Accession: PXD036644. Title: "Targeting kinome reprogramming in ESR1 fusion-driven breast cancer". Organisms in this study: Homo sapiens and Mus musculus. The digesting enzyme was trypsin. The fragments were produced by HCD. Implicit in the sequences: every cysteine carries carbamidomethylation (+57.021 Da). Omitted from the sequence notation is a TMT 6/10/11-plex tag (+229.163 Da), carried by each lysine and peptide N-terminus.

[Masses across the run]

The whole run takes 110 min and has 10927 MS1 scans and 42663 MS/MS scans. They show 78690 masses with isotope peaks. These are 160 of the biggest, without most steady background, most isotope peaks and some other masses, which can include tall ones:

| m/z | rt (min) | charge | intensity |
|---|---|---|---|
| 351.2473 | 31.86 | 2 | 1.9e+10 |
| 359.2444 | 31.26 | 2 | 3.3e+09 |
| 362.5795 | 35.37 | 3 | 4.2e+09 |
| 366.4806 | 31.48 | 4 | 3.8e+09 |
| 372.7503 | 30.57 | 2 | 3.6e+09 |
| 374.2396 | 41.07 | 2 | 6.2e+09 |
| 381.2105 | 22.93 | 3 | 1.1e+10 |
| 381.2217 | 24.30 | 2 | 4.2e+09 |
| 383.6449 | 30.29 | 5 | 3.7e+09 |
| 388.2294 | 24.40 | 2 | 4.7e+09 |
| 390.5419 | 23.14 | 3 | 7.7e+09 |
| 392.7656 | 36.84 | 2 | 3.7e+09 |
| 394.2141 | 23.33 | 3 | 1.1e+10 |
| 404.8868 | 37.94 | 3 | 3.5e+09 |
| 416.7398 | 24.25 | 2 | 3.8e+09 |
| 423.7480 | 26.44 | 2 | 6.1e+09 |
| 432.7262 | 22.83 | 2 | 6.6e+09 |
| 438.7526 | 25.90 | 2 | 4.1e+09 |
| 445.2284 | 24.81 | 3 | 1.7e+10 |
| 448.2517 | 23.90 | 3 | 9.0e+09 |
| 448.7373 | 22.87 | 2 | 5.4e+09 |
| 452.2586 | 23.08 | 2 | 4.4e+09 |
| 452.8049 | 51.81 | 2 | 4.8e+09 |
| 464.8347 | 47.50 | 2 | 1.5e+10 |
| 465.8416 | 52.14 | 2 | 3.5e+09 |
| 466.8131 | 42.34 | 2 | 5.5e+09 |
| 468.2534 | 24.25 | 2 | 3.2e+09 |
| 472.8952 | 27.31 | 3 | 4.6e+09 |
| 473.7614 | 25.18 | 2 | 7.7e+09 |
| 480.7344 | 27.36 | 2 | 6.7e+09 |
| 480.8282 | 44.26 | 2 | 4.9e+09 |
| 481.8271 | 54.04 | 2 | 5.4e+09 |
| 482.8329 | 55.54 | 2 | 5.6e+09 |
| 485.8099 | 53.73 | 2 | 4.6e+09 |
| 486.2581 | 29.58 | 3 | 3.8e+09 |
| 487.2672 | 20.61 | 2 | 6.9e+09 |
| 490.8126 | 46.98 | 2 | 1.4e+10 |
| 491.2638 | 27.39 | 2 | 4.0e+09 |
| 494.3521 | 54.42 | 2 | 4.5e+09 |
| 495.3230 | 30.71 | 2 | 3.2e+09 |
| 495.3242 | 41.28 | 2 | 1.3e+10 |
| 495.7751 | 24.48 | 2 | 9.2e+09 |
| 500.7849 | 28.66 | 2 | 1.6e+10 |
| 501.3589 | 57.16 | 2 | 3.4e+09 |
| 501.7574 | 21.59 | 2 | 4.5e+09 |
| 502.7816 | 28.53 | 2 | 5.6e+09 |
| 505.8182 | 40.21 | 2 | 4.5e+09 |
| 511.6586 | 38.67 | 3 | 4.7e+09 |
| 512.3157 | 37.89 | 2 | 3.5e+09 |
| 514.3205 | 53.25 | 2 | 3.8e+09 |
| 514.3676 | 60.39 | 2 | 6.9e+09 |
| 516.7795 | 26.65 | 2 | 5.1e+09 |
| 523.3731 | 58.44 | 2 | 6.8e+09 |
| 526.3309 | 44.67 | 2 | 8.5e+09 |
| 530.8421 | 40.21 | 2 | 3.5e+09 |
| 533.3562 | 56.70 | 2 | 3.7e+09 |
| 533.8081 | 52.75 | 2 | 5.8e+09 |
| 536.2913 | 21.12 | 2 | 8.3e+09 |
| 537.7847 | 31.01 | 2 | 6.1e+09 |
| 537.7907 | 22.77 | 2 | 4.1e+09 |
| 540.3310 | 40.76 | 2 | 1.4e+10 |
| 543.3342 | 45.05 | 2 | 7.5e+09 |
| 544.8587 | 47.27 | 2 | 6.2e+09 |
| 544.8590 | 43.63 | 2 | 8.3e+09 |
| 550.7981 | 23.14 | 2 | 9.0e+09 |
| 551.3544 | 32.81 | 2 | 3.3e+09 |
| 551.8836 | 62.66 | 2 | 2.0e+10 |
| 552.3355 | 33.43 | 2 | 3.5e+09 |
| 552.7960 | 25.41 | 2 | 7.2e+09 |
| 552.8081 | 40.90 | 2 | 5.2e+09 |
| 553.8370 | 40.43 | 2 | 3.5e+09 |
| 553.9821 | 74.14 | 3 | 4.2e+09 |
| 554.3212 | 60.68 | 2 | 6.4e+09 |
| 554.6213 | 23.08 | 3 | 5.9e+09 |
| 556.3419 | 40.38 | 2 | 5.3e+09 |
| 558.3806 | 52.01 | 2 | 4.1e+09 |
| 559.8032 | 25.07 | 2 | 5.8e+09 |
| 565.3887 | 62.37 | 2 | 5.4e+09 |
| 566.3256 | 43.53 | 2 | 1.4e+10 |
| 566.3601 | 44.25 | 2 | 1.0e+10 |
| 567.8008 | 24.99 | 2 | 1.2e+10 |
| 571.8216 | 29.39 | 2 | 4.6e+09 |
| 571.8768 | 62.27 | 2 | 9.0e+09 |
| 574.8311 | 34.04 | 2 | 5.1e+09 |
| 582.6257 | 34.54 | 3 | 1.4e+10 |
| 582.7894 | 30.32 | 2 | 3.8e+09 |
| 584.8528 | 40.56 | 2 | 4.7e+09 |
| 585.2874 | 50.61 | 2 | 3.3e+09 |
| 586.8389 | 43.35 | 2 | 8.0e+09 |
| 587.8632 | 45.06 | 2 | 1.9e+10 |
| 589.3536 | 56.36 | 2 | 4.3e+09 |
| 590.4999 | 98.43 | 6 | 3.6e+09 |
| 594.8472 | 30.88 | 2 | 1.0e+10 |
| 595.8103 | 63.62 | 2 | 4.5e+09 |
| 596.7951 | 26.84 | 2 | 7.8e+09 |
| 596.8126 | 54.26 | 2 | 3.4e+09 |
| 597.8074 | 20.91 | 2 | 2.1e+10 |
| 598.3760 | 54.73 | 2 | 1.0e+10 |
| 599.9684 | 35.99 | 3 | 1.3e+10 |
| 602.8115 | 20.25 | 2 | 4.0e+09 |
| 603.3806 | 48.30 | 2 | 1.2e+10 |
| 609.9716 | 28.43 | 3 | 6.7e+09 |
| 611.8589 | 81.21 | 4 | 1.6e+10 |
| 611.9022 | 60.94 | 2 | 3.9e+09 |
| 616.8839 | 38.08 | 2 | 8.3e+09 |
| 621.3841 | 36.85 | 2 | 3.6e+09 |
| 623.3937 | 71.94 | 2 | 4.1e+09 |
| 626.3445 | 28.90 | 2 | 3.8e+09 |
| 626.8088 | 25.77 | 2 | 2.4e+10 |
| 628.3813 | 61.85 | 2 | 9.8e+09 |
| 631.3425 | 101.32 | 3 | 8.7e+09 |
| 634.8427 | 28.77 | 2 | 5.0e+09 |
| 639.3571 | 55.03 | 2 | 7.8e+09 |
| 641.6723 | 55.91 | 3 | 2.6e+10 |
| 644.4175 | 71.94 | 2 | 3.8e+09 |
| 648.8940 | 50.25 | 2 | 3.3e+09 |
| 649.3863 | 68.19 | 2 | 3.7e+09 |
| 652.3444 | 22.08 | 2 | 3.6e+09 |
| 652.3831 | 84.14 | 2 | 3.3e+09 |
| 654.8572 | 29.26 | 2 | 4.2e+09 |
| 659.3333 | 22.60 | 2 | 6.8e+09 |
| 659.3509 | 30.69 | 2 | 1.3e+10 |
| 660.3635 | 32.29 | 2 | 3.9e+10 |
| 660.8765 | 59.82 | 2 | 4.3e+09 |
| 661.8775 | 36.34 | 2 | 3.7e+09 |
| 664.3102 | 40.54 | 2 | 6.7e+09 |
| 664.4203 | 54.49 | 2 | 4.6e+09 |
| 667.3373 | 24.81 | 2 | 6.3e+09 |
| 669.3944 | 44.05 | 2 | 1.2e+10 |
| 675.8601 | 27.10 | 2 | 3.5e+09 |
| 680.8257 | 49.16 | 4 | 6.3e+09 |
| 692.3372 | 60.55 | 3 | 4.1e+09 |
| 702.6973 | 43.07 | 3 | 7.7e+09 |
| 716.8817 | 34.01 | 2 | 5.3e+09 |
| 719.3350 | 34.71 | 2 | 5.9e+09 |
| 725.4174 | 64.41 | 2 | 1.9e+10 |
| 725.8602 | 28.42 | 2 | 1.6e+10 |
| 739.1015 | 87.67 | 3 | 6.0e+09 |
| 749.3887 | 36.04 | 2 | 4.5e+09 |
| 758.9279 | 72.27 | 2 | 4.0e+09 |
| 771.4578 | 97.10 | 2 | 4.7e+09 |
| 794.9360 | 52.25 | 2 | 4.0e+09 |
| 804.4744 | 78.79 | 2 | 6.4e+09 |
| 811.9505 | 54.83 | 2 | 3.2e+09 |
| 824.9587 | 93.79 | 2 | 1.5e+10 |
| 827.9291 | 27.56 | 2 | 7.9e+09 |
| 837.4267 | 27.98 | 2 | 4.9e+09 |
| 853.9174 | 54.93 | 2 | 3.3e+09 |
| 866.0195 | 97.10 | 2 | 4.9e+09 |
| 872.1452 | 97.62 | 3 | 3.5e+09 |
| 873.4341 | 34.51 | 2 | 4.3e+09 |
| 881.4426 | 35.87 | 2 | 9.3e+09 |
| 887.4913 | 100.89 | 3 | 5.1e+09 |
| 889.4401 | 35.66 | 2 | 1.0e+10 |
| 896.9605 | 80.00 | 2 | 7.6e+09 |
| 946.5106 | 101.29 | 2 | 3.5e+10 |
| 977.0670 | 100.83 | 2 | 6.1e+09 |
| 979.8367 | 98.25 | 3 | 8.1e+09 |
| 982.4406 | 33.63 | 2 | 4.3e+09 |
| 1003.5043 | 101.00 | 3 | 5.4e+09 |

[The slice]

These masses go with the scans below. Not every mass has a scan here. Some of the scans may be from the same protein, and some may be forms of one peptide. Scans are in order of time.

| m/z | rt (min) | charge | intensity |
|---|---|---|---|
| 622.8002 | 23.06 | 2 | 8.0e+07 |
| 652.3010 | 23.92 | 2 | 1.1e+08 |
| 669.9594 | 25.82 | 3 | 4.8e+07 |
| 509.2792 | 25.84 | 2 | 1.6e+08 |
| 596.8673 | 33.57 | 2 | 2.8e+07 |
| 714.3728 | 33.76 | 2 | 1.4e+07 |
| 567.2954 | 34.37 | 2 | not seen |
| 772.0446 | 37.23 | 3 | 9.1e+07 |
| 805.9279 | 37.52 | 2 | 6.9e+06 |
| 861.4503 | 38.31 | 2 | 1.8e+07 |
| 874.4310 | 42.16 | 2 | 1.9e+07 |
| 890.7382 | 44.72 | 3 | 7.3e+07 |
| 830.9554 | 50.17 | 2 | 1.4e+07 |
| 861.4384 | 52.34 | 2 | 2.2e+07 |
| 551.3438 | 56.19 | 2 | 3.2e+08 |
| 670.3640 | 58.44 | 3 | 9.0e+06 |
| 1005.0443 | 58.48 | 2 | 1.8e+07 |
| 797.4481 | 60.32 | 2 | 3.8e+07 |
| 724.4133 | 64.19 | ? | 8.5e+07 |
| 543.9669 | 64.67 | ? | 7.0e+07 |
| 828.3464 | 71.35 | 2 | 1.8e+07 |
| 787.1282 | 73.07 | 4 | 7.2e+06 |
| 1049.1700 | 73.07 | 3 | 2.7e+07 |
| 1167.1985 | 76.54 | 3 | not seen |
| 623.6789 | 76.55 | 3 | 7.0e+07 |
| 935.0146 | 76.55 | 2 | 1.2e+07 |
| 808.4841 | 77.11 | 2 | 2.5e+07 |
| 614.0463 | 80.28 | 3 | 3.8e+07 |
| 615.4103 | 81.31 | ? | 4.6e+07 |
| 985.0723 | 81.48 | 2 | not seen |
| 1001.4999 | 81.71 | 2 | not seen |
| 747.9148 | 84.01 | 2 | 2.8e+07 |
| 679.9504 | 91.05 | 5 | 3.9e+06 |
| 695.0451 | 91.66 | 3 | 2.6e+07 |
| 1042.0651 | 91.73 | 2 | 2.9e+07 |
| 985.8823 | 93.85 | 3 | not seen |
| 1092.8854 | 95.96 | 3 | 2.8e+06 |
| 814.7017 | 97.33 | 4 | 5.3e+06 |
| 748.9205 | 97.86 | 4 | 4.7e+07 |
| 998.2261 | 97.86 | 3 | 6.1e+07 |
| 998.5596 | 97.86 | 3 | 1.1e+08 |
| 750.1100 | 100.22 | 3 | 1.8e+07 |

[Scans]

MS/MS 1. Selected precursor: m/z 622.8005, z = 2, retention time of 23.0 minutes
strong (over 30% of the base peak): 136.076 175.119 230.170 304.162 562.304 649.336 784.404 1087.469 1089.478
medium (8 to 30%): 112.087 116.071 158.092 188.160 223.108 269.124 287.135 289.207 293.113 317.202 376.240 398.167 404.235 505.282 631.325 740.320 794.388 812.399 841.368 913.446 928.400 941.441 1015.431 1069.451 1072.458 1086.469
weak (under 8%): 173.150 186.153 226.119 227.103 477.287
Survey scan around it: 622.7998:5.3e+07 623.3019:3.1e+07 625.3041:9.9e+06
Matched peaks: 175.12: y_1 | 304.16: y_2 | 740.32: y_6 | 841.37: y_7 | 928.40: y_8 | 317.20: b_1 | 404.24: b_2 | 505.28: b_3 | 562.30: b_4 | 649.34: b_5 | 812.40: b_6 | 941.44: b_7 | 158.09: y_1-NH3 | 287.14: y_2-NH3 | 631.33: b_5-H2O | 794.39: b_6-H2O | 289.21: a_1 | 376.24: a_2 | 477.29: a_3 | 784.40: a_6 | 913.45: a_7 | 293.11: int(YE) | 112.09: immonium R-NH3 | 136.08: immonium Y | 230.17: whole tag
Proposed peptides: {"SSTGSYEER": "confident, 99%"}

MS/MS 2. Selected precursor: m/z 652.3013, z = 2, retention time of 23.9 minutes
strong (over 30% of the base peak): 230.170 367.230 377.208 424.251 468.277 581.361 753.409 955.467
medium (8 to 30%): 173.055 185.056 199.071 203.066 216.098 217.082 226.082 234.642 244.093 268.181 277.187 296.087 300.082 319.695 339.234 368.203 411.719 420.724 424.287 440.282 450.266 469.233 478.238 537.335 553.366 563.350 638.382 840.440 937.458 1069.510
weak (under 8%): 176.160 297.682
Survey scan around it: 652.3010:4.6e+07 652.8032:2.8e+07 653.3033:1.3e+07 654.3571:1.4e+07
Matched peaks: 367.23: b_1 | 468.28: b_2 | 581.36: b_3 | 638.38: b_4 | 753.41: b_5 | 377.21: b_5²⁺ | 840.44: b_6 | 420.72: b_6²⁺ | 955.47: b_7 | 478.24: b_7²⁺ | 1069.51: b_8 | 217.08: y_2-H2O | 450.27: b_2-H2O | 563.35: b_3-H2O | 368.20: b_5-H2O²⁺ | 411.72: b_6-H2O²⁺ | 937.46: b_7-H2O | 469.23: b_7-H2O²⁺ | 339.23: a_1 | 440.28: a_2 | 553.37: a_3 | 173.06: int(GD) | 185.06: int(DS-H2O) | 203.07: int(DS) | 216.10: int(NE-CO) | 226.08: int(NE-H2O) | 244.09: int(NE) | 230.17: whole tag
Proposed peptides: {"HTLGDSDNES": "confident, 99%"}

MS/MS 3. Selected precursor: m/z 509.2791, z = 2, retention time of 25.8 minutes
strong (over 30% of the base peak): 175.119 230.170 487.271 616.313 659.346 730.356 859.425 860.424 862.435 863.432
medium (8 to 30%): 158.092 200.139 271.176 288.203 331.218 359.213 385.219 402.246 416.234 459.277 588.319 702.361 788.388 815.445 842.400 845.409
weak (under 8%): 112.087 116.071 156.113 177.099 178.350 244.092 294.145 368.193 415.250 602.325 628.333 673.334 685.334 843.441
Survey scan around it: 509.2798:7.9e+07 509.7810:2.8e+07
Matched peaks: 175.12: y_1 | 288.20: y_2 | 402.25: y_3 | 602.33: y_5 | 659.35: y_6 | 359.21: b_1 | 416.23: b_2 | 487.27: b_3 | 616.31: b_4 | 730.36: b_5 | 843.44: b_6 | 158.09: y_1-NH3 | 271.18: y_2-NH3 | 385.22: y_3-NH3 | 331.22: a_1 | 459.28: a_3 | 588.32: a_4 | 702.36: a_5 | 815.45: a_6 | 244.09: int(EN) | 112.09: immonium R-NH3 | 230.17: whole tag
Proposed peptides: {"EGAENLR": "confident, 99%"}

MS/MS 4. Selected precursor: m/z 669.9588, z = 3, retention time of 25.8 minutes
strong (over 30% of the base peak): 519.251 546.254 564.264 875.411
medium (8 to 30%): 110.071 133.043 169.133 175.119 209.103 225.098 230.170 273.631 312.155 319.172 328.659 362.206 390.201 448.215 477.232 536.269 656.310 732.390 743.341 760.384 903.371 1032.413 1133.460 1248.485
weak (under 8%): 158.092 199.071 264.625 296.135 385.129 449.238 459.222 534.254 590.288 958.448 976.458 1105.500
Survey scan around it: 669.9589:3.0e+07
Matched peaks: 175.12: y_1 | 319.17: y_3 | 448.22: y_4 | 519.25: y_5 | 656.31: y_6 | 328.66: y_6²⁺ | 743.34: y_7 | 903.37: y_8 | 1032.41: y_9 | 1133.46: y_10 | 1248.49: y_11 | 390.20: b_1 | 477.23: b_2 | 564.26: b_3 | 760.38: b_5 | 875.41: b_6 | 976.46: b_7 | 1105.50: b_8 | 158.09: y_1-NH3 | 459.22: b_2-H2O | 546.25: b_3-H2O | 958.45: b_7-H2O | 362.21: a_1 | 449.24: a_2 | 536.27: a_3 | 732.39: a_5 | 209.10: int(HA) | 225.10: int(SH) | 296.14: int(SHA) | 312.16: int(PVD) | 385.13: int(CSH) | 110.07: immonium H | 133.04: immonium C(cam) | 230.17: whole tag
Proposed peptides: {"CSSPVDTECSHAEGSR": "confident, 99%"}

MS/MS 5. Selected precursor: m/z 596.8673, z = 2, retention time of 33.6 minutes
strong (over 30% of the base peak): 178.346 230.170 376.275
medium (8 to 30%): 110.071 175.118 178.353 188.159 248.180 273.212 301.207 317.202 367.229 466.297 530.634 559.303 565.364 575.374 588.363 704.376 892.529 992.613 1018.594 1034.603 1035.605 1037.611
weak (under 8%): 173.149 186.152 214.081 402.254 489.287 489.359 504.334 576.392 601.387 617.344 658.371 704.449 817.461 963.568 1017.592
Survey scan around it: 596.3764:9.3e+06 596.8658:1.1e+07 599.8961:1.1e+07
Matched peaks: 376.28: y_1 | 489.36: y_2 | 576.39: y_3 | 704.45: y_4 | 317.20: b_1 | 489.29: b_3 | 617.34: b_4 | 704.38: b_5 | 817.46: b_6 | 230.17: whole tag
Proposed peptides: {"STAQSLK": "leaning, 80%", "STAQSIK": "doubtful, 15%"}
The I/L forms fit the peaks equally well.

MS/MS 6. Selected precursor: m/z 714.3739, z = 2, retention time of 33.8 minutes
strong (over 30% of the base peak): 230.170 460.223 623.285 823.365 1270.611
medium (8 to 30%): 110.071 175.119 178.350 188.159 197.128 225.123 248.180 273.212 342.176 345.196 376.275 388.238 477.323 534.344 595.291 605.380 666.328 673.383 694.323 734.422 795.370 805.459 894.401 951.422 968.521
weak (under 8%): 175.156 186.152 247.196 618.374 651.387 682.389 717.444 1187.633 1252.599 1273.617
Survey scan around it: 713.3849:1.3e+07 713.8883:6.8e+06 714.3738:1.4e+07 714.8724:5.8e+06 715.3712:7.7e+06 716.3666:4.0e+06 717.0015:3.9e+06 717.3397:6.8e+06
Matched peaks: 376.28: y_1 | 477.32: y_2 | 534.34: y_3 | 605.38: y_4 | 734.42: y_5 | 805.46: y_6 | 968.52: y_7 | 345.20: b_1 | 460.22: b_2 | 623.29: b_3 | 694.32: b_4 | 823.37: b_5 | 894.40: b_6 | 951.42: b_7 | 595.29: a_3 | 666.33: a_4 | 795.37: a_5 | 230.17: whole tag
Proposed peptides: {"DDYAEAGTK": "confident, 99%"}

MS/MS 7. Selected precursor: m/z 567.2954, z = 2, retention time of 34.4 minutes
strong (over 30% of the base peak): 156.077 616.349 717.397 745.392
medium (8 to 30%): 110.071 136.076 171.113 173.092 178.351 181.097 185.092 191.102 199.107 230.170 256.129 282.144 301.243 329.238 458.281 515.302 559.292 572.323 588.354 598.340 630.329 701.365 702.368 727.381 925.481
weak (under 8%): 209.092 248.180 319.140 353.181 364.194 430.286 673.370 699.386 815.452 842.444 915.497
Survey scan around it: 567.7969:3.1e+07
Matched peaks: 191.10: y_2 | 329.24: b_1 | 458.28: b_2 | 515.30: b_3 | 616.35: b_4 | 745.39: b_5 | 842.44: b_6 | 173.09: y_2-H2O | 598.34: b_4-H2O | 727.38: b_5-H2O | 925.48: b_7-H2O | 301.24: a_1 | 430.29: a_2 | 588.35: a_4 | 717.40: a_5 | 171.11: int(PT-CO) | 181.10: int(PT-H2O) | 199.11: int(PT) | 230.17: whole tag
Proposed peptides: {"VEGTEPTTA": "confident, 99%"}

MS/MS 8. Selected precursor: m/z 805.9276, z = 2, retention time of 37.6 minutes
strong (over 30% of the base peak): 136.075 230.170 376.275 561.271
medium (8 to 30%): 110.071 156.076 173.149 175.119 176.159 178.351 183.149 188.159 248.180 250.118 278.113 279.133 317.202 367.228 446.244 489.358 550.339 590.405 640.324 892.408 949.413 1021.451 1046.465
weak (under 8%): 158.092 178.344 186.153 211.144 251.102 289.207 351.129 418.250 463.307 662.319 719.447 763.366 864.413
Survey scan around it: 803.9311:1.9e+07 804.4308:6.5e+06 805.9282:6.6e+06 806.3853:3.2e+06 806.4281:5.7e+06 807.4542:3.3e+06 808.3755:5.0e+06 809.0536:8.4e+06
Matched peaks: 376.28: y_1 | 489.36: y_2 | 590.41: y_3 | 719.45: y_4 | 317.20: b_1 | 446.24: b_2 | 561.27: b_3 | 662.32: b_4 | 763.37: b_5 | 892.41: b_6 | 1021.45: b_7 | 289.21: a_1 | 418.25: a_2 | 864.41: a_6 | 230.17: whole tag
Proposed peptides: {"SEDTTEETLK": "confident, 99%"}

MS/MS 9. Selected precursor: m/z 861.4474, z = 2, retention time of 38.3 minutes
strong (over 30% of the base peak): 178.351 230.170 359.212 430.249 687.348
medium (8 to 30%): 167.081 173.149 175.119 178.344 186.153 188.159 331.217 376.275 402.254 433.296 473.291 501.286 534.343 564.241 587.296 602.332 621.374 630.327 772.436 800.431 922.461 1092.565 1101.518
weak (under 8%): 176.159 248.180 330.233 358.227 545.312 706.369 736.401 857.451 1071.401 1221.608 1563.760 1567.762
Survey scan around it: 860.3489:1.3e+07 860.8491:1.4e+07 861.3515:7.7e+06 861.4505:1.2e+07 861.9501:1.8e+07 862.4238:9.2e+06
Matched peaks: 376.28: y_1 | 433.30: y_2 | 534.34: y_3 | 621.37: y_4 | 736.40: y_5 | 922.46: y_7 | 1092.57: y_9 | 1221.61: y_10 | 359.21: b_1 | 430.25: b_2 | 501.29: b_3 | 630.33: b_4 | 687.35: b_5 | 800.43: b_6 | 857.45: b_7 | 1101.52: b_9 | 331.22: a_1 | 402.25: a_2 | 473.29: a_3 | 602.33: a_4 | 772.44: a_6 | 230.17: whole tag
Proposed peptides: {"EAAEGLGEDSTGK": "confident, 99%"}

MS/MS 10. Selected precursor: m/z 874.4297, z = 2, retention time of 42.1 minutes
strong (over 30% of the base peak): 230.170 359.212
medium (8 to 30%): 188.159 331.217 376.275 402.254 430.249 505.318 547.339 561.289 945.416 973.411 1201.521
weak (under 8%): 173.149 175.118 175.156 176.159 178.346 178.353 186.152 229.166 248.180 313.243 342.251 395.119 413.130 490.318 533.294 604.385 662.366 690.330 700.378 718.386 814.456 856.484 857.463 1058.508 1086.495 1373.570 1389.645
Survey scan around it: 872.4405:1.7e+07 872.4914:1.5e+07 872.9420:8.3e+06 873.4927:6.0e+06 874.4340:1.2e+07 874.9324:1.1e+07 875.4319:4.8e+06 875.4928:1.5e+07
Matched peaks: 376.28: y_1 | 490.32: y_2 | 547.34: y_3 | 662.37: y_4 | 1389.65: y_11 | 359.21: b_1 | 430.25: b_2 | 561.29: b_3 | 690.33: b_4 | 973.41: b_7 | 1086.50: b_8 | 1201.52: b_9 | 331.22: a_1 | 402.25: a_2 | 533.29: a_3 | 945.42: a_7 | 1058.51: a_8 | 413.13: int(ED(-h2o)GE) | 230.17: whole tag
Proposed peptides: {"EAMED(-h2o)GEIDGNK": "leaning, 80%", "EAMEDGE(-h2o)IDGNK": "doubtful, 5%"}
The doubt is over which residue is modified.

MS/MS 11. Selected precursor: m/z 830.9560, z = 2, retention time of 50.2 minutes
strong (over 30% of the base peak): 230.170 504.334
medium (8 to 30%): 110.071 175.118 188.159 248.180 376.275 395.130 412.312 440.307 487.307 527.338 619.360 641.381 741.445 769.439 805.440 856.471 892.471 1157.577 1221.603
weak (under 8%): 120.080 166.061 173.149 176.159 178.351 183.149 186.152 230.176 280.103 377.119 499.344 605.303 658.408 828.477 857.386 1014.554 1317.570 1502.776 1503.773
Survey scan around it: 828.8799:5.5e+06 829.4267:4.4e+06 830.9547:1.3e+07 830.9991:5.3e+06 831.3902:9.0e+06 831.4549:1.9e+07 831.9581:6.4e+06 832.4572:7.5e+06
Matched peaks: 376.28: y_1 | 504.33: y_2 | 619.36: y_3 | 805.44: y_4 | 892.47: y_5 | 1221.60: y_8 | 440.31: b_2 | 527.34: b_3 | 641.38: b_4 | 769.44: b_5 | 856.47: b_6 | 1157.58: b_8 | 487.31: y_2-NH3 | 412.31: a_2 | 499.34: a_3 | 741.45: a_5 | 828.48: a_6 | 230.17: whole tag
Proposed peptides: {"PISNQSWDQK": "confident, 99%"}

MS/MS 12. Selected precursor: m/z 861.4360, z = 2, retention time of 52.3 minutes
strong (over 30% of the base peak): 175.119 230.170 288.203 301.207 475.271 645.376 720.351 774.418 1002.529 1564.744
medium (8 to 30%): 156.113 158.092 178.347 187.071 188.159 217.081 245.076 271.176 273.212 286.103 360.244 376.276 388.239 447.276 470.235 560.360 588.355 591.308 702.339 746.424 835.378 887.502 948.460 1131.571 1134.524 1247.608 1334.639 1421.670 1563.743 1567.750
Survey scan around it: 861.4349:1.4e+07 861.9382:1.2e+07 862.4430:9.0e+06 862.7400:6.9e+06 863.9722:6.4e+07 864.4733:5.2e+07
Matched peaks: 175.12: y_1 | 288.20: y_2 | 591.31: y_5 | 720.35: y_6 | 835.38: y_7 | 948.46: y_8 | 1134.52: y_10 | 1247.61: y_11 | 1334.64: y_12 | 1421.67: y_13 | 301.21: b_1 | 388.24: b_2 | 475.27: b_3 | 588.36: b_4 | 645.38: b_5 | 774.42: b_6 | 887.50: b_7 | 1002.53: b_8 | 1131.57: b_9 | 158.09: y_1-NH3 | 271.18: y_2-NH3 | 702.34: y_6-H2O | 273.21: a_1 | 360.24: a_2 | 447.28: a_3 | 560.36: a_4 | 746.42: a_6 | 187.07: int(GE) | 217.08: int(ES) | 245.08: int(DE) | 230.17: whole tag
Proposed peptides: {"ASSLGEIDESSELR": "confident, 99%"}

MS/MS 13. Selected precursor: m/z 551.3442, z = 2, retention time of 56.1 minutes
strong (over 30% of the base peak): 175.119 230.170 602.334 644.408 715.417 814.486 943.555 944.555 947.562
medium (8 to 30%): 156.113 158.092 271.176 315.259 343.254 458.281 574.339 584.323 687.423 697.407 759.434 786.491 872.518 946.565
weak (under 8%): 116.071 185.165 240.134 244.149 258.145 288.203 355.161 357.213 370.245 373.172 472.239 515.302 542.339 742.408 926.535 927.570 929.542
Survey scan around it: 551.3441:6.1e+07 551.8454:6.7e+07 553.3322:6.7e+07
Matched peaks: 175.12: y_1 | 288.20: y_2 | 644.41: y_6 | 759.43: y_7 | 343.25: b_1 | 458.28: b_2 | 515.30: b_3 | 602.33: b_4 | 715.42: b_5 | 814.49: b_6 | 927.57: b_7 | 158.09: y_1-NH3 | 271.18: y_2-NH3 | 370.25: y_3-NH3 | 742.41: y_7-NH3 | 584.32: b_4-H2O | 697.41: b_5-H2O | 315.26: a_1 | 574.34: a_4 | 687.42: a_5 | 786.49: a_6 | 542.34: prec-H2O²⁺ | 240.13: int(GSL-H2O) | 258.15: int(GSL) | 357.21: int(GSLV) | 373.17: int(DGSL) | 230.17: whole tag
Proposed peptides: {"IDGSLVIR": "confident, 99%"}

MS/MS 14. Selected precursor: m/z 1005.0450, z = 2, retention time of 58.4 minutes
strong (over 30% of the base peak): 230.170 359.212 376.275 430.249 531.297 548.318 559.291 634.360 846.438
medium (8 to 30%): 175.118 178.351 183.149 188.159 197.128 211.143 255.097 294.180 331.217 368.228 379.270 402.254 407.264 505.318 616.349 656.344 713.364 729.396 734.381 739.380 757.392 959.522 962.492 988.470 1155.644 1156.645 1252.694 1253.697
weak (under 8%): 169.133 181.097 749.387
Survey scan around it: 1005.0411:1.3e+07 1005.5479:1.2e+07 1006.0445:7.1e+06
Matched peaks: 376.28: y_1 | 505.32: y_2 | 634.36: y_3 | 749.39: y_4 | 846.44: y_5 | 959.52: y_6 | 1155.64: y_8 | 1252.69: y_9 | 359.21: b_1 | 430.25: b_2 | 559.29: b_3 | 656.34: b_4 | 757.39: b_5 | 616.35: y_3-H2O | 739.38: b_5-H2O | 331.22: a_1 | 402.25: a_2 | 531.30: a_3 | 729.40: a_5 | 169.13: int(PV-CO) | 183.15: int(LP-CO) | 197.13: int(PV) | 211.14: int(LP) | 294.18: int(PPV) | 407.26: int(PPVL) | 230.17: whole tag
Proposed peptides: {"EAEPTPPVLPDEEK": "confident, 99%"}

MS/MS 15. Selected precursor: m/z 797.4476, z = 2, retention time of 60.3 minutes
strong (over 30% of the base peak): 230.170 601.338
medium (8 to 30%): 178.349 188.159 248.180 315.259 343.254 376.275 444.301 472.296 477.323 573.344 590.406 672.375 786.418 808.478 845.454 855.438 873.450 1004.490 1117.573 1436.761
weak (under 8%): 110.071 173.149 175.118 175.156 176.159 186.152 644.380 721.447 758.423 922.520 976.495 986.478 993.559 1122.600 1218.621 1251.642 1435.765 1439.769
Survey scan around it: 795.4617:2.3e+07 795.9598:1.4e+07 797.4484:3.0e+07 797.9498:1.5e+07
Matched peaks: 376.28: y_1 | 477.32: y_2 | 590.41: y_3 | 721.45: y_4 | 808.48: y_5 | 922.52: y_6 | 993.56: y_7 | 1122.60: y_8 | 1251.64: y_9 | 343.25: b_1 | 472.30: b_2 | 601.34: b_3 | 672.38: b_4 | 786.42: b_5 | 873.45: b_6 | 1004.49: b_7 | 1117.57: b_8 | 1218.62: b_9 | 855.44: b_6-H2O | 986.48: b_7-H2O | 315.26: a_1 | 444.30: a_2 | 573.34: a_3 | 644.38: a_4 | 758.42: a_5 | 845.45: a_6 | 976.50: a_7 | 230.17: whole tag
Proposed peptides: {"LEEANSMLTK": "confident, 99%"}

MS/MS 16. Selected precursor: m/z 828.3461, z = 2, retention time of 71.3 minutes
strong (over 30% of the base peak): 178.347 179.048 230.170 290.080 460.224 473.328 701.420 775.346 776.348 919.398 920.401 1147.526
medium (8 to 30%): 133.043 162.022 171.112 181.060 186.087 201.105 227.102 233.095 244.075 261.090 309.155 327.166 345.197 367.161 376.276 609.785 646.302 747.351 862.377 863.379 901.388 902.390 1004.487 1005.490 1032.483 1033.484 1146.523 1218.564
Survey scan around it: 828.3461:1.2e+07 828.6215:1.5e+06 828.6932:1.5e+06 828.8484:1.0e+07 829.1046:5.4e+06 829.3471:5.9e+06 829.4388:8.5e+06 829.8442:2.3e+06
Matched peaks: 179.05: y_1 | 345.20: b_1 | 460.22: b_2 | 646.30: b_3 | 775.35: b_4 | 862.38: b_5 | 919.40: b_6 | 1032.48: b_7 | 1146.52: b_8 | 290.08: y_2-H2O | 901.39: b_6-H2O | 747.35: a_4 | 1004.49: a_7 | 133.04: immonium C(cam) | 230.17: whole tag | 863.38: b_5 iso1 | 920.40: b_6 iso1
Proposed peptides: {"DDWESGLNAMEC": "confident, 99%"}

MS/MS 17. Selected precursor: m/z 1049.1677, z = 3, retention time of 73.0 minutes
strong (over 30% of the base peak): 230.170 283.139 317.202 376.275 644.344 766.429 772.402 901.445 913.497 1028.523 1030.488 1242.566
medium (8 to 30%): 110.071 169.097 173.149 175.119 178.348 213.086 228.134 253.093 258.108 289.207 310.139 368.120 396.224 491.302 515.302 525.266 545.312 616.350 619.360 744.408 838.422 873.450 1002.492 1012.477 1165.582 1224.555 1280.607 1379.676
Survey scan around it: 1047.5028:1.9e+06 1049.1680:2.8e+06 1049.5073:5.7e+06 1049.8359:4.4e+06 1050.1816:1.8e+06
Matched peaks: 376.28: y_1 | 491.30: y_2 | 619.36: y_3 | 766.43: y_4 | 913.50: y_5 | 1028.52: y_6 | 1165.58: y_7 | 1280.61: y_8 | 1379.68: y_9 | 317.20: b_1 | 515.30: b_3 | 644.34: b_4 | 772.40: b_5 | 901.45: b_6 | 1030.49: b_7 | 1242.57: b_9 | 1012.48: b_7-H2O | 1224.56: b_9-H2O | 289.21: a_1 | 616.35: a_4 | 744.41: a_5 | 873.45: a_6 | 1002.49: a_7 | 169.10: int(PA) | 213.09: int(PD) | 228.13: int(NL) | 253.09: int(DH) | 258.11: int(EQ) | 283.14: int(PAN) | 310.14: int(PDP) | 368.12: int(DHD) | 396.22: int(PANL) | 525.27: int(PANLE) | 110.07: immonium H | 230.17: whole tag
Proposed peptides: {"SPTEQEEPDPANLEVDHDFFQDK": "confident, 99%"}

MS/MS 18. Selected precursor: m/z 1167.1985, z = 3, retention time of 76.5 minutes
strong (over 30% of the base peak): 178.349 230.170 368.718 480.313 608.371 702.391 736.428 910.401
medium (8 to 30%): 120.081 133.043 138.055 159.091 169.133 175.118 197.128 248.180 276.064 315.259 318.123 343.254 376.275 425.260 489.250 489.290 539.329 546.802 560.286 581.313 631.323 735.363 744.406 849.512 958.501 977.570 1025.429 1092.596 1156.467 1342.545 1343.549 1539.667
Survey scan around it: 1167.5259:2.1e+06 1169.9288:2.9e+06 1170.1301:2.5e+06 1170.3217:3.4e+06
Matched peaks: 175.12: y_1 | 910.40: y_8 | 1025.43: y_9 | 1156.47: y_10 | 1342.55: y_11 | 343.25: b_1 | 480.31: b_2 | 608.37: b_3 | 736.43: b_4 | 368.72: b_4²⁺ | 849.51: b_5 | 425.26: b_5²⁺ | 977.57: b_6 | 489.29: b_6²⁺ | 1092.60: b_7 | 546.80: b_7²⁺ | 318.12: y_2-NH3 | 315.26: a_1 | 169.13: int(PV-CO) | 197.13: int(PV) | 276.06: int(DC) | 120.08: immonium F | 133.04: immonium C(cam) | 159.09: immonium W | 230.17: whole tag | 1343.55: y_11 iso1
Proposed peptides: {"LHQQLQDCFSISDCPVWMDSSTTAQCR": "fairly confident, 90%"}

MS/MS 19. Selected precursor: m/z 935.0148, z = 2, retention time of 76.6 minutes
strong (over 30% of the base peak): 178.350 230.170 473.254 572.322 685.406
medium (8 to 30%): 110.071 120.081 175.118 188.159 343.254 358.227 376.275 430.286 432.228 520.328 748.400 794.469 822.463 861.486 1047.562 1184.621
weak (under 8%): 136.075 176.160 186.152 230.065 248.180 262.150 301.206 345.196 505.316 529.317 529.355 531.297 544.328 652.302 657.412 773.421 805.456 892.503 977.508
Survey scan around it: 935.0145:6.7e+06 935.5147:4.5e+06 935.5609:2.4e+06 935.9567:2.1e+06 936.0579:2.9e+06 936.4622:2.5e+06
Matched peaks: 376.28: y_1 | 505.32: y_2 | 748.40: y_4 | 861.49: y_5 | 1047.56: y_6 | 1184.62: y_7 | 358.23: b_1 | 473.25: b_2 | 572.32: b_3 | 685.41: b_4 | 822.46: b_5 | 544.33: a_3 | 657.41: a_4 | 794.47: a_5 | 110.07: immonium H | 230.17: whole tag
Proposed peptides: {"QDVLHWLNEEK": "confident, 99%"}

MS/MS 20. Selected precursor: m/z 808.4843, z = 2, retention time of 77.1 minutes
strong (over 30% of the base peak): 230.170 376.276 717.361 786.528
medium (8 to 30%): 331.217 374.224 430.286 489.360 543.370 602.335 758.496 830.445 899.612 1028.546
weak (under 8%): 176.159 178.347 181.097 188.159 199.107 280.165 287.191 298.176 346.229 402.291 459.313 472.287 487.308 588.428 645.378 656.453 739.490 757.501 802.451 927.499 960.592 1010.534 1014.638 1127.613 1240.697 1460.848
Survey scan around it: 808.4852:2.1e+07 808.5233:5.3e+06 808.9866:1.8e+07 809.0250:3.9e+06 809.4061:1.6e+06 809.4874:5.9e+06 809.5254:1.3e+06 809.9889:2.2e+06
Matched peaks: 376.28: y_1 | 489.36: y_2 | 588.43: y_3 | 786.53: y_5 | 899.61: y_6 | 1014.64: y_7 | 287.19: b_1 | 374.22: b_2 | 487.31: b_3 | 602.34: b_4 | 717.36: b_5 | 830.45: b_6 | 927.50: b_7 | 1028.55: b_8 | 1127.61: b_9 | 1240.70: b_10 | 1010.53: b_8-H2O | 346.23: a_2 | 459.31: a_3 | 802.45: a_6 | 181.10: int(PT-H2O) | 199.11: int(PT) | 280.17: int(PTV-H2O) | 298.18: int(PTV) | 230.17: whole tag
Proposed peptides: {"GSIDDLPTVLK": "confident, 99%"}

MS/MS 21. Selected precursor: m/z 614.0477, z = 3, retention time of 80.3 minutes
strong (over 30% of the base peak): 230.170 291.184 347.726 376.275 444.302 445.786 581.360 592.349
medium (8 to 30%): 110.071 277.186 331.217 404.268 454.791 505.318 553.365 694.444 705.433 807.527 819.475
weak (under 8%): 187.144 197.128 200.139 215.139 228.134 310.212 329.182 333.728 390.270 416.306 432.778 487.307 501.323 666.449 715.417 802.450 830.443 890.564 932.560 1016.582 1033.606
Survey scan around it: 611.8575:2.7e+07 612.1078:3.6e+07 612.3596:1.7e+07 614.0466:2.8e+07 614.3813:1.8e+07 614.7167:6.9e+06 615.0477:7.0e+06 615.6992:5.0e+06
Matched peaks: 376.28: y_1 | 505.32: y_2 | 592.35: y_3 | 705.43: y_4 | 819.48: y_5 | 932.56: y_6 | 1033.61: y_7 | 331.22: b_1 | 444.30: b_2 | 581.36: b_3 | 291.18: b_3²⁺ | 694.44: b_4 | 347.73: b_4²⁺ | 807.53: b_5 | 404.27: b_5²⁺ | 454.79: b_6²⁺ | 487.31: y_2-H2O | 802.45: y_5-NH3 | 1016.58: y_7-NH3 | 890.56: b_6-H2O | 445.79: b_6-H2O²⁺ | 416.31: a_2 | 553.37: a_3 | 666.45: a_4 | 187.14: int(LT-CO) | 197.13: int(LT-H2O) | 200.14: int(LN-CO) | 215.14: int(LT) | 228.13: int(LN) | 329.18: int(TLN) | 110.07: immonium H | 230.17: whole tag
Proposed peptides: {"TLHLLTLNLSEK": "confident, 99%"}

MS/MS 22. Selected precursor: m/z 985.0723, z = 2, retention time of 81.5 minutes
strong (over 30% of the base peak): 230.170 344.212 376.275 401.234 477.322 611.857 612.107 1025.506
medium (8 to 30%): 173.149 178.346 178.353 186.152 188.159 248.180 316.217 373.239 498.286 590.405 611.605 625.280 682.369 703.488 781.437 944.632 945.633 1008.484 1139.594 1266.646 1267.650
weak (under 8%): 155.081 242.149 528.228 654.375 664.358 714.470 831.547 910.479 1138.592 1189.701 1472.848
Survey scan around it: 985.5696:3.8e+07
Matched peaks: 376.28: y_1 | 477.32: y_2 | 590.41: y_3 | 703.49: y_4 | 831.55: y_5 | 944.63: y_6 | 344.21: b_1 | 401.23: b_2 | 498.29: b_3 | 682.37: b_5 | 781.44: b_6 | 910.48: b_7 | 1025.51: b_8 | 1138.59: b_9 | 1266.65: b_10 | 664.36: b_5-H2O | 1008.48: b_8-NH3 | 316.22: a_1 | 373.24: a_2 | 654.38: a_5 | 155.08: int(GP) | 242.15: int(LQ) | 528.23: int(PSVED) | 625.28: int(PPSVED) | 230.17: whole tag | 945.63: y_6 iso1
Proposed peptides: {"NGPPSVEDLQILTK": "confident, 99%"}

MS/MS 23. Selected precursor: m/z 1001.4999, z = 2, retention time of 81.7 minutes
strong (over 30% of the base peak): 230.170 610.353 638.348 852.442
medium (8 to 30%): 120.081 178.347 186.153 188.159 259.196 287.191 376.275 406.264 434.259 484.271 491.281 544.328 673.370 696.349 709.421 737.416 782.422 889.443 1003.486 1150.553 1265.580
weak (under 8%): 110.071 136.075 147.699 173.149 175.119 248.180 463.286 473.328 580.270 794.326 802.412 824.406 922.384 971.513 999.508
Matched peaks: 376.28: y_1 | 544.33: y_3 | 673.37: y_4 | 802.41: y_5 | 889.44: y_6 | 1003.49: y_7 | 1150.55: y_8 | 1265.58: y_9 | 287.19: b_1 | 434.26: b_2 | 491.28: b_3 | 638.35: b_4 | 737.42: b_5 | 852.44: b_6 | 999.51: b_7 | 259.20: a_1 | 406.26: a_2 | 463.29: a_3 | 610.35: a_4 | 709.42: a_5 | 971.51: a_7 | 120.08: immonium F | 230.17: whole tag
Proposed peptides: {"GFGFVDFNSEED(-h2o)AK": "fairly confident, 85%", "something else": "doubtful, 15%"}

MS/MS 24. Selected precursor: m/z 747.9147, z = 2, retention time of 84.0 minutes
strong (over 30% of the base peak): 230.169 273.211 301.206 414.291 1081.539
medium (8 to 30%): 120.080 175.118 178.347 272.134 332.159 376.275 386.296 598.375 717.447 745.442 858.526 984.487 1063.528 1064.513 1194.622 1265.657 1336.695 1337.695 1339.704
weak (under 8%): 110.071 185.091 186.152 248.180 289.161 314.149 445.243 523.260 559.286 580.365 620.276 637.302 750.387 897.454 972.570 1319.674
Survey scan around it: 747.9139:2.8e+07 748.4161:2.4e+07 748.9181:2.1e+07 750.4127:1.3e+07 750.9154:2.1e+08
Matched peaks: 175.12: y_1 | 289.16: y_2 | 523.26: y_4 | 637.30: y_5 | 750.39: y_6 | 897.45: y_7 | 984.49: y_8 | 1081.54: y_9 | 1194.62: y_10 | 301.21: b_1 | 414.29: b_2 | 598.38: b_4 | 745.44: b_5 | 858.53: b_6 | 972.57: b_7 | 272.13: y_2-NH3 | 620.28: y_5-NH3 | 1063.53: y_9-H2O | 1064.51: y_9-NH3 | 580.37: b_4-H2O | 273.21: a_1 | 386.30: a_2 | 717.45: a_5 | 185.09: int(PS) | 314.15: int(PSF-H2O) | 332.16: int(PSF) | 445.24: int(IPSF) | 559.29: int(PSFLN) | 120.08: immonium F | 230.17: whole tag
Proposed peptides: {"AIPSFLNSFNR": "confident, 99%"}

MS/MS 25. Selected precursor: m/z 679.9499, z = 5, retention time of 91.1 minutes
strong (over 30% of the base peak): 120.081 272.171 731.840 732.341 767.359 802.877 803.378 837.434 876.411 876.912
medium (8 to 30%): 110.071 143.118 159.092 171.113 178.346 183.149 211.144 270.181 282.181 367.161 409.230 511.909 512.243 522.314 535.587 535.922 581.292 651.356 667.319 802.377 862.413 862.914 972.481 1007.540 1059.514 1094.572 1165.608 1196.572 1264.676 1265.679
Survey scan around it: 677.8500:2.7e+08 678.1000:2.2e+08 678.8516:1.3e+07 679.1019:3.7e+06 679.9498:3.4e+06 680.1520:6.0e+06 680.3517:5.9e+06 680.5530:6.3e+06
Matched peaks: 272.17: y_2 | 409.23: y_3 | 522.31: y_4 | 651.36: y_5 | 837.43: y_6 | 1007.54: y_8 | 1094.57: y_9 | 1165.61: y_10 | 1264.68: y_11 | 802.38: b_5 | 972.48: b_7 | 1059.51: b_8 | 1196.57: b_9 | 667.32: b_10²⁺ | 731.84: b_11²⁺ | 767.36: b_12²⁺ | 511.91: b_12³⁺ | 802.88: b_13²⁺ | 535.59: b_13³⁺ | 876.41: b_14²⁺ | 143.12: int(VA-CO) | 171.11: int(VA) | 183.15: int(PI-CO) | 211.14: int(PI) | 270.18: int(AVV) | 282.18: int(PIA) | 110.07: immonium H | 120.08: immonium F | 159.09: immonium W | 512.24: b_12³⁺ iso1 | 535.92: b_13³⁺ iso1 | 732.34: b_11²⁺ iso1 | 803.38: b_13²⁺ iso1 | 876.91: b_14²⁺ iso1 | 1265.68: y_11 iso1
Proposed peptides: {"QGEEEVASHHEAAFPIAVVASGIWELHPR": "confident, 99%"}

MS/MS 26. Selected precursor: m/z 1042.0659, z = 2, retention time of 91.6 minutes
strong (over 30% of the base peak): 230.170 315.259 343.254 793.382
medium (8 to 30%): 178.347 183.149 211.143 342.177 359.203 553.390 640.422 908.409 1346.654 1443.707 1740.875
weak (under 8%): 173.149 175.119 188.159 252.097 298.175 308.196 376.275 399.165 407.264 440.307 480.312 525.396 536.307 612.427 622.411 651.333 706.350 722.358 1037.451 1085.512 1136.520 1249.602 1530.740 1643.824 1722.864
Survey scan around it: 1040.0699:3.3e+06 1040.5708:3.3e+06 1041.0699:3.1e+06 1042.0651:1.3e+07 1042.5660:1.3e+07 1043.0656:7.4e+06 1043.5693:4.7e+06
Matched peaks: 175.12: y_1 | 359.20: y_3 | 706.35: y_6 | 793.38: y_7 | 908.41: y_8 | 1037.45: y_9 | 1136.52: y_10 | 1249.60: y_11 | 1346.65: y_12 | 1443.71: y_13 | 722.36: y_13²⁺ | 1530.74: y_14 | 1643.82: y_15 | 1740.88: y_16 | 343.25: b_1 | 440.31: b_2 | 553.39: b_3 | 640.42: b_4 | 342.18: y_3-NH3 | 1722.86: y_16-H2O | 622.41: b_4-H2O | 315.26: a_1 | 525.40: a_3 | 612.43: a_4 | 183.15: int(PL-CO) | 211.14: int(PL) | 298.18: int(PLS) | 308.20: int(PPL) | 407.26: int(PPLV) | 536.31: int(PPLVE) | 651.33: int(PPLVED) | 230.17: whole tag
Proposed peptides: {"LPLSPPLVEDSAFEPSR": "confident, 99%"}

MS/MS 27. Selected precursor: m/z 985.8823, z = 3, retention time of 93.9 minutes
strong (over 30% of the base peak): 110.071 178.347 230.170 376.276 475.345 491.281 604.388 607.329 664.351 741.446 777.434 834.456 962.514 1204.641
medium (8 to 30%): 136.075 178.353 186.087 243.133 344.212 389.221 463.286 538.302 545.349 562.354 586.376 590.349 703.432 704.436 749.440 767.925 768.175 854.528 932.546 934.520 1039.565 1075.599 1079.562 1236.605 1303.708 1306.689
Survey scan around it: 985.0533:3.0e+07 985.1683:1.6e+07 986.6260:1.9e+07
Matched peaks: 376.28: y_1 | 475.35: y_2 | 604.39: y_3 | 741.45: y_4 | 854.53: y_5 | 607.33: b_3 | 664.35: b_4 | 777.43: b_5 | 834.46: b_6 | 962.51: b_7 | 1075.60: b_8 | 1204.64: b_9 | 1303.71: b_10 | 586.38: y_3-H2O | 749.44: a_5 | 934.52: a_7 | 186.09: int(GQ) | 243.13: int(LE) | 110.07: immonium H | 230.17: whole tag
Proposed peptides: {"TFEGLGQLEVLTLNDNQIHEVK": "fairly confident, 90%"}

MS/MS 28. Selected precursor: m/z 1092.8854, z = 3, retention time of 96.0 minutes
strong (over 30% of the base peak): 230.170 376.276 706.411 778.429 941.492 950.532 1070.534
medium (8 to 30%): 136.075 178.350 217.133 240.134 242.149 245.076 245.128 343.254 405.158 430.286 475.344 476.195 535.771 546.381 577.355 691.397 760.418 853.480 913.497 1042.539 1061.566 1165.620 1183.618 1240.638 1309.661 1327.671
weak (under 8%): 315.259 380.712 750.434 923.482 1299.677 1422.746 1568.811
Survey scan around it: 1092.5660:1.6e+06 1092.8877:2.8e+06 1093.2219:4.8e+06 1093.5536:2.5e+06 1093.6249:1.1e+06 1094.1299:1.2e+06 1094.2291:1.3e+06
Matched peaks: 376.28: y_1 | 475.34: y_2 | 546.38: y_3 | 706.41: y_4 | 853.48: y_5 | 950.53: y_6 | 1165.62: y_8 | 343.25: b_1 | 430.29: b_2 | 577.36: b_3 | 691.40: b_4 | 778.43: b_5 | 941.49: b_6 | 1070.53: b_7 | 1183.62: b_8 | 1240.64: b_9 | 1327.67: b_10 | 1568.81: b_12 | 1061.57: y_7-NH3 | 760.42: b_5-H2O | 923.48: b_6-H2O | 1309.66: b_10-H2O | 1422.75: b_11-H2O | 315.26: a_1 | 750.43: a_5 | 913.50: a_6 | 1042.54: a_7 | 1299.68: a_10 | 217.13: int(PF-CO) | 242.15: int(LQ) | 245.08: int(ED) | 245.13: int(PF) | 405.16: int(PFC) | 476.20: int(PFCA) | 136.08: immonium Y | 230.17: whole tag
Proposed peptides: {"ISFNSYELGSLQVEDEASQPFCAVK": "confident, 99%"}

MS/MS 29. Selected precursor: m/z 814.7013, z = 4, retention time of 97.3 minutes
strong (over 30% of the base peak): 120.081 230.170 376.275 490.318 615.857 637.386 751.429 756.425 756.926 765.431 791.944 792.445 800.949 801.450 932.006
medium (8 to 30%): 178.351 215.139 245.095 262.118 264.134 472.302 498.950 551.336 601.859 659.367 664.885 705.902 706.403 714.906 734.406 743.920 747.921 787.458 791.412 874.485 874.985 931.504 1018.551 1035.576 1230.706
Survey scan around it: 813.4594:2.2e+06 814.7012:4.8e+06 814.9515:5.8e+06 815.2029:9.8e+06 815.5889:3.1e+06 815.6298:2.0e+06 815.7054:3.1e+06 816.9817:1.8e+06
Matched peaks: 376.28: y_1 | 490.32: y_2 | 637.39: y_3 | 751.43: y_4 | 1035.58: y_7 | 472.30: b_4²⁺ | 551.34: b_6²⁺ | 1230.71: b_7 | 615.86: b_7²⁺ | 714.91: b_9²⁺ | 765.43: b_10²⁺ | 800.95: b_11²⁺ | 874.49: b_12²⁺ | 931.50: b_13²⁺ | 734.41: y_4-NH3 | 1018.55: y_7-NH3 | 705.90: b_9-H2O²⁺ | 756.43: b_10-H2O²⁺ | 791.94: b_11-H2O²⁺ | 262.12: int(FN) | 120.08: immonium F | 230.17: whole tag | 706.40: b_9-H2O²⁺ iso1 | 756.93: b_10-H2O²⁺ iso1 | 792.45: b_11-H2O²⁺ iso1 | 801.45: b_11²⁺ iso1 | 874.99: b_12²⁺ iso1 | 932.01: b_13²⁺ iso1
Proposed peptides: {"QKVEGTEPTTAFNLFVGNLNFNK": "confident, 99%"}

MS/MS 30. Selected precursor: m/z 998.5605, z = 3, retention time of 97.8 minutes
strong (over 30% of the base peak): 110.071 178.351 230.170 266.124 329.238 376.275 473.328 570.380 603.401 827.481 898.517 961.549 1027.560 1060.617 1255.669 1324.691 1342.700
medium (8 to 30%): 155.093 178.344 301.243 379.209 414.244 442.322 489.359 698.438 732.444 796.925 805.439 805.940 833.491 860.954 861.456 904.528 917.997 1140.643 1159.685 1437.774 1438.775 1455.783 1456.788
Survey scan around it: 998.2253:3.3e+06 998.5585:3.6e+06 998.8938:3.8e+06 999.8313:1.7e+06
Matched peaks: 376.28: y_1 | 489.36: y_2 | 603.40: y_3 | 732.44: y_4 | 833.49: y_5 | 904.53: y_6 | 961.55: y_7 | 1060.62: y_8 | 1159.69: y_9 | 329.24: b_1 | 442.32: b_2 | 570.38: b_3 | 698.44: b_4 | 827.48: b_5 | 898.52: b_6 | 1027.56: b_7 | 1140.64: b_8 | 1255.67: b_9 | 1342.70: b_10 | 1455.78: b_11 | 796.93: b_12²⁺ | 860.95: b_13²⁺ | 1324.69: b_10-H2O | 1437.77: b_11-H2O | 301.24: a_1 | 266.12: int(HQ) | 379.21: int(IHQ) | 110.07: immonium H | 230.17: whole tag | 861.46: b_13²⁺ iso1 | 1438.78: b_11-H2O iso1 | 1456.79: b_11 iso1
Proposed peptides: {"VLQQEAEIDSIHQLVVGATENIK as its M+1 isotope": "confident, 98%"}

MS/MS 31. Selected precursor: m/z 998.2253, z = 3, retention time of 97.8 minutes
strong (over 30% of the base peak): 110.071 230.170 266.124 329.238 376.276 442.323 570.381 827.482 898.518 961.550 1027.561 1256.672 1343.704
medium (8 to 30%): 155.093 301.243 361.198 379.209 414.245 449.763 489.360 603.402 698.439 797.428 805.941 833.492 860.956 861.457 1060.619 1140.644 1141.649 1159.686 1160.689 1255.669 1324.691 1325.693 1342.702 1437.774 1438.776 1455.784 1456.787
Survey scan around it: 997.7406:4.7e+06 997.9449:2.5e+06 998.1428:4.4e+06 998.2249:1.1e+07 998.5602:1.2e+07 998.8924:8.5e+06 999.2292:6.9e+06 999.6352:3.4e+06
Matched peaks: 376.28: y_1 | 489.36: y_2 | 603.40: y_3 | 833.49: y_5 | 961.55: y_7 | 1060.62: y_8 | 1159.69: y_9 | 329.24: b_1 | 442.32: b_2 | 570.38: b_3 | 698.44: b_4 | 827.48: b_5 | 898.52: b_6 | 1027.56: b_7 | 1140.64: b_8 | 1255.67: b_9 | 1342.70: b_10 | 1455.78: b_11 | 860.96: b_13²⁺ | 1324.69: b_10-H2O | 1437.77: b_11-H2O | 301.24: a_1 | 266.12: int(HQ) | 379.21: int(IHQ) | 110.07: immonium H | 230.17: whole tag | 861.46: b_13²⁺ iso1 | 1141.65: b_8 iso1 | 1160.69: y_9 iso1 | 1256.67: b_9 iso1 | 1325.69: b_10-H2O iso1 | 1343.70: b_10 iso1 | 1438.78: b_11-H2O iso1 | 1456.79: b_11 iso1
Proposed peptides: {"VLQQEAEIDSIHQLVVGATENIK": "confident, 99%"}

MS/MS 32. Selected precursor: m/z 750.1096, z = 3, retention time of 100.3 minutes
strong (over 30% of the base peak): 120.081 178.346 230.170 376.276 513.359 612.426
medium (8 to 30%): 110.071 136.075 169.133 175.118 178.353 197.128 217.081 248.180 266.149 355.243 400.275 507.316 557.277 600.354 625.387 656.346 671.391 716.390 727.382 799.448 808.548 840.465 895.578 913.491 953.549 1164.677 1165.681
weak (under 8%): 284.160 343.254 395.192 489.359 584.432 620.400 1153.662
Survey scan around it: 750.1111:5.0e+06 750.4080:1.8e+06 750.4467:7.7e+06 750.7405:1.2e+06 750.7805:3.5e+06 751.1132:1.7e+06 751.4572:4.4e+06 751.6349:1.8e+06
Matched peaks: 175.12: y_1 | 557.28: y_5 | 656.35: y_6 | 727.38: y_7 | 840.47: y_8 | 953.55: y_9 | 1153.66: y_11 | 343.25: b_1 | 400.28: b_2 | 513.36: b_3 | 612.43: b_4 | 808.55: b_6 | 895.58: b_7 | 1164.68: b_10-H2O | 584.43: a_4 | 169.13: int(VP-CO) | 197.13: int(VP) | 217.08: int(SE) | 266.15: int(PVS-H2O) | 284.16: int(PVS) | 110.07: immonium H | 230.17: whole tag | 1165.68: b_10-H2O iso1
Proposed peptides: {"LGLVPVSEASIIIAVSSAHR": "confident, 99%"}
Apparently also in the isolation window: EIQAQNFFSSFTLMK, charge 3, m/z 750.40; its peaks: 376.28: y_1 | 507.32: y_2 | 600.35: b_3 | 620.40: y_3 | 671.39: b_4 | 799.45: b_5 | 913.49: b_6

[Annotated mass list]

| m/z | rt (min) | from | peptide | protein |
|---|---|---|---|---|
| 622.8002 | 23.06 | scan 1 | SSTGSYEER | FEZ2 |
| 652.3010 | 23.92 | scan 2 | HTLGDSDNES | FTH1 |
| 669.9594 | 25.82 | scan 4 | CSSPVDTECSHAEGSR | PPP6R2 |
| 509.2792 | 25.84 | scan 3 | EGAENLR | PKN2 (or a close relative) |
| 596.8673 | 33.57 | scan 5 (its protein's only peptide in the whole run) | STAQSLK (I or L uncertain) | ACYP2 (rests on one peptide) |
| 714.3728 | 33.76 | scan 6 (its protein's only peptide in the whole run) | DDYAEAGTK | FLRT3 (rests on one peptide) |
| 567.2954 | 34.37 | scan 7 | VEGTEPTTA | NCL |
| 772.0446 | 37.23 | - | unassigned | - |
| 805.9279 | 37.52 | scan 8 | SEDTTEETLK | NCL |
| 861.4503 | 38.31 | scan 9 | EAAEGLGEDSTGK | CRACDL |
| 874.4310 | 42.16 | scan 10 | EAMED(-h2o)GEIDGNK (site uncertain) | NCL |
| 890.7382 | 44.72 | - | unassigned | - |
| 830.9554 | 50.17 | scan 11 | PISNQSWDQK | PKN2 |
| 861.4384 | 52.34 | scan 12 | ASSLGEIDESSELR | PKN2 |
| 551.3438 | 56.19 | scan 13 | IDGSLVIR | CYB5R1 |
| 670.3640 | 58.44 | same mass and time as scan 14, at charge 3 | EAEPTPPVLPDEEK | CRACDL |
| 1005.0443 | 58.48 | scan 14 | EAEPTPPVLPDEEK | CRACDL |
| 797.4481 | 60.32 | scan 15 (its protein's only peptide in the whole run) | LEEANSMLTK | ROCK1 (rests on one peptide) |
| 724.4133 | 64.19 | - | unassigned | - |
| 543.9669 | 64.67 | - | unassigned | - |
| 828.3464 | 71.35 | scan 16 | DDWESGLNAMEC | FTH1 |
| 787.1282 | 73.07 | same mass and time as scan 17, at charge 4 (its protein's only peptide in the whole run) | SPTEQEEPDPANLEVDHDFFQDK | FOXRED1 (rests on one peptide) |
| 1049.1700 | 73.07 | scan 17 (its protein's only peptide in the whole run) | SPTEQEEPDPANLEVDHDFFQDK | FOXRED1 (rests on one peptide) |
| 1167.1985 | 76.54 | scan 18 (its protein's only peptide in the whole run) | LHQQLQDCFSISDCPVWMDSSTTAQCR | XYLB (rests on one peptide) |
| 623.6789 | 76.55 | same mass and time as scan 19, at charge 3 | QDVLHWLNEEK | PPP6R2 |
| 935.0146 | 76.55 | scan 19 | QDVLHWLNEEK | PPP6R2 |
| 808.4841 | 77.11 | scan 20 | GSIDDLPTVLK | URB2 |
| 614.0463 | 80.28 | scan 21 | TLHLLTLNLSEK | FEZ2 |
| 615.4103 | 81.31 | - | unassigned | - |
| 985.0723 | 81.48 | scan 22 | NGPPSVEDLQILTK | FEZ2 |
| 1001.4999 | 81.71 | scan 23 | GFGFVDFNSEED(-h2o)AK | NCL |
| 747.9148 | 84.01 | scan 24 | AIPSFLNSFNR | URB2 |
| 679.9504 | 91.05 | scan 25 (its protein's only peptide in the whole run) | QGEEEVASHHEAAFPIAVVASGIWELHPR | GLE1 (rests on one peptide) |
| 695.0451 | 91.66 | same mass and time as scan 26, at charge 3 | LPLSPPLVEDSAFEPSR | MOCS2 |
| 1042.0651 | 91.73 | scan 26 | LPLSPPLVEDSAFEPSR | MOCS2 |
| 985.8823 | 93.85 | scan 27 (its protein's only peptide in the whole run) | TFEGLGQLEVLTLNDNQIHEVK | Igfals (rests on one peptide) |
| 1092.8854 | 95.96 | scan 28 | ISFNSYELGSLQVEDEASQPFCAVK | Prkcd |
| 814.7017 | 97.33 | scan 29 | QKVEGTEPTTAFNLFVGNLNFNK | NCL |
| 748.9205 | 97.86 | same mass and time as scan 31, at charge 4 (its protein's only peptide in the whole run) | VLQQEAEIDSIHQLVVGATENIK | STX18 (rests on one peptide) |
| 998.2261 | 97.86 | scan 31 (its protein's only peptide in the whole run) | VLQQEAEIDSIHQLVVGATENIK | STX18 (rests on one peptide) |
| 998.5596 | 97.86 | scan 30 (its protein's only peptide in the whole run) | VLQQEAEIDSIHQLVVGATENIK as its M+1 isotope | STX18 (rests on one peptide) |
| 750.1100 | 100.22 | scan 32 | LGLVPVSEASIIIAVSSAHR | MOCS2 |

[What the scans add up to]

- Scans 1, 21 and 22: 3 peptides of Fasciculation and elongation protein zeta-2 (FEZ2, Q9UHY8). These scans cover residues 113-124, 204-212 and 313-326 of its 353 residues.
- Scans 2 and 16: 2 peptides of Ferritin heavy chain (FTH1, P02794). These scans cover residues 92-103 and 174-183 of its 183 residues.
- Scans 3, 11 and 12: 3 peptides of Serine/threonine-protein kinase N2 (PKN2, Q16513). These scans cover residues 64-70, 411-420 and 581-594 of its 984 residues. 1 of the peptides could also come from a close relative.
- Scans 4 and 19: 2 peptides of Serine/threonine-protein phosphatase 6 regulatory subunit 2 (PPP6R2, O75170). These scans cover residues 180-190 and 769-784 of its 966 residues.
- Scans 7, 8, 10, 23 and 29: 5 peptides of Nucleolin (NCL, P19338). These scans cover residues 296-318, 580-589, 611-624 and 628-639 of its 710 residues.
- Scans 9 and 14: 2 peptides of CRACD-like protein (CRACDL, Q6NV74). These scans cover residues 13-25 and 438-451 of its 962 residues.
- Scans 20 and 24: 2 peptides of Unhealthy ribosome biogenesis protein 2 homolog (URB2, Q14146). These scans cover residues 1388-1398 and 1413-1423 of its 1524 residues.
- Scans 26 and 32: 2 peptides of Molybdopterin synthase catalytic subunit (MOCS2, O96007). These scans cover residues 17-33 and 125-144 of its 188 residues.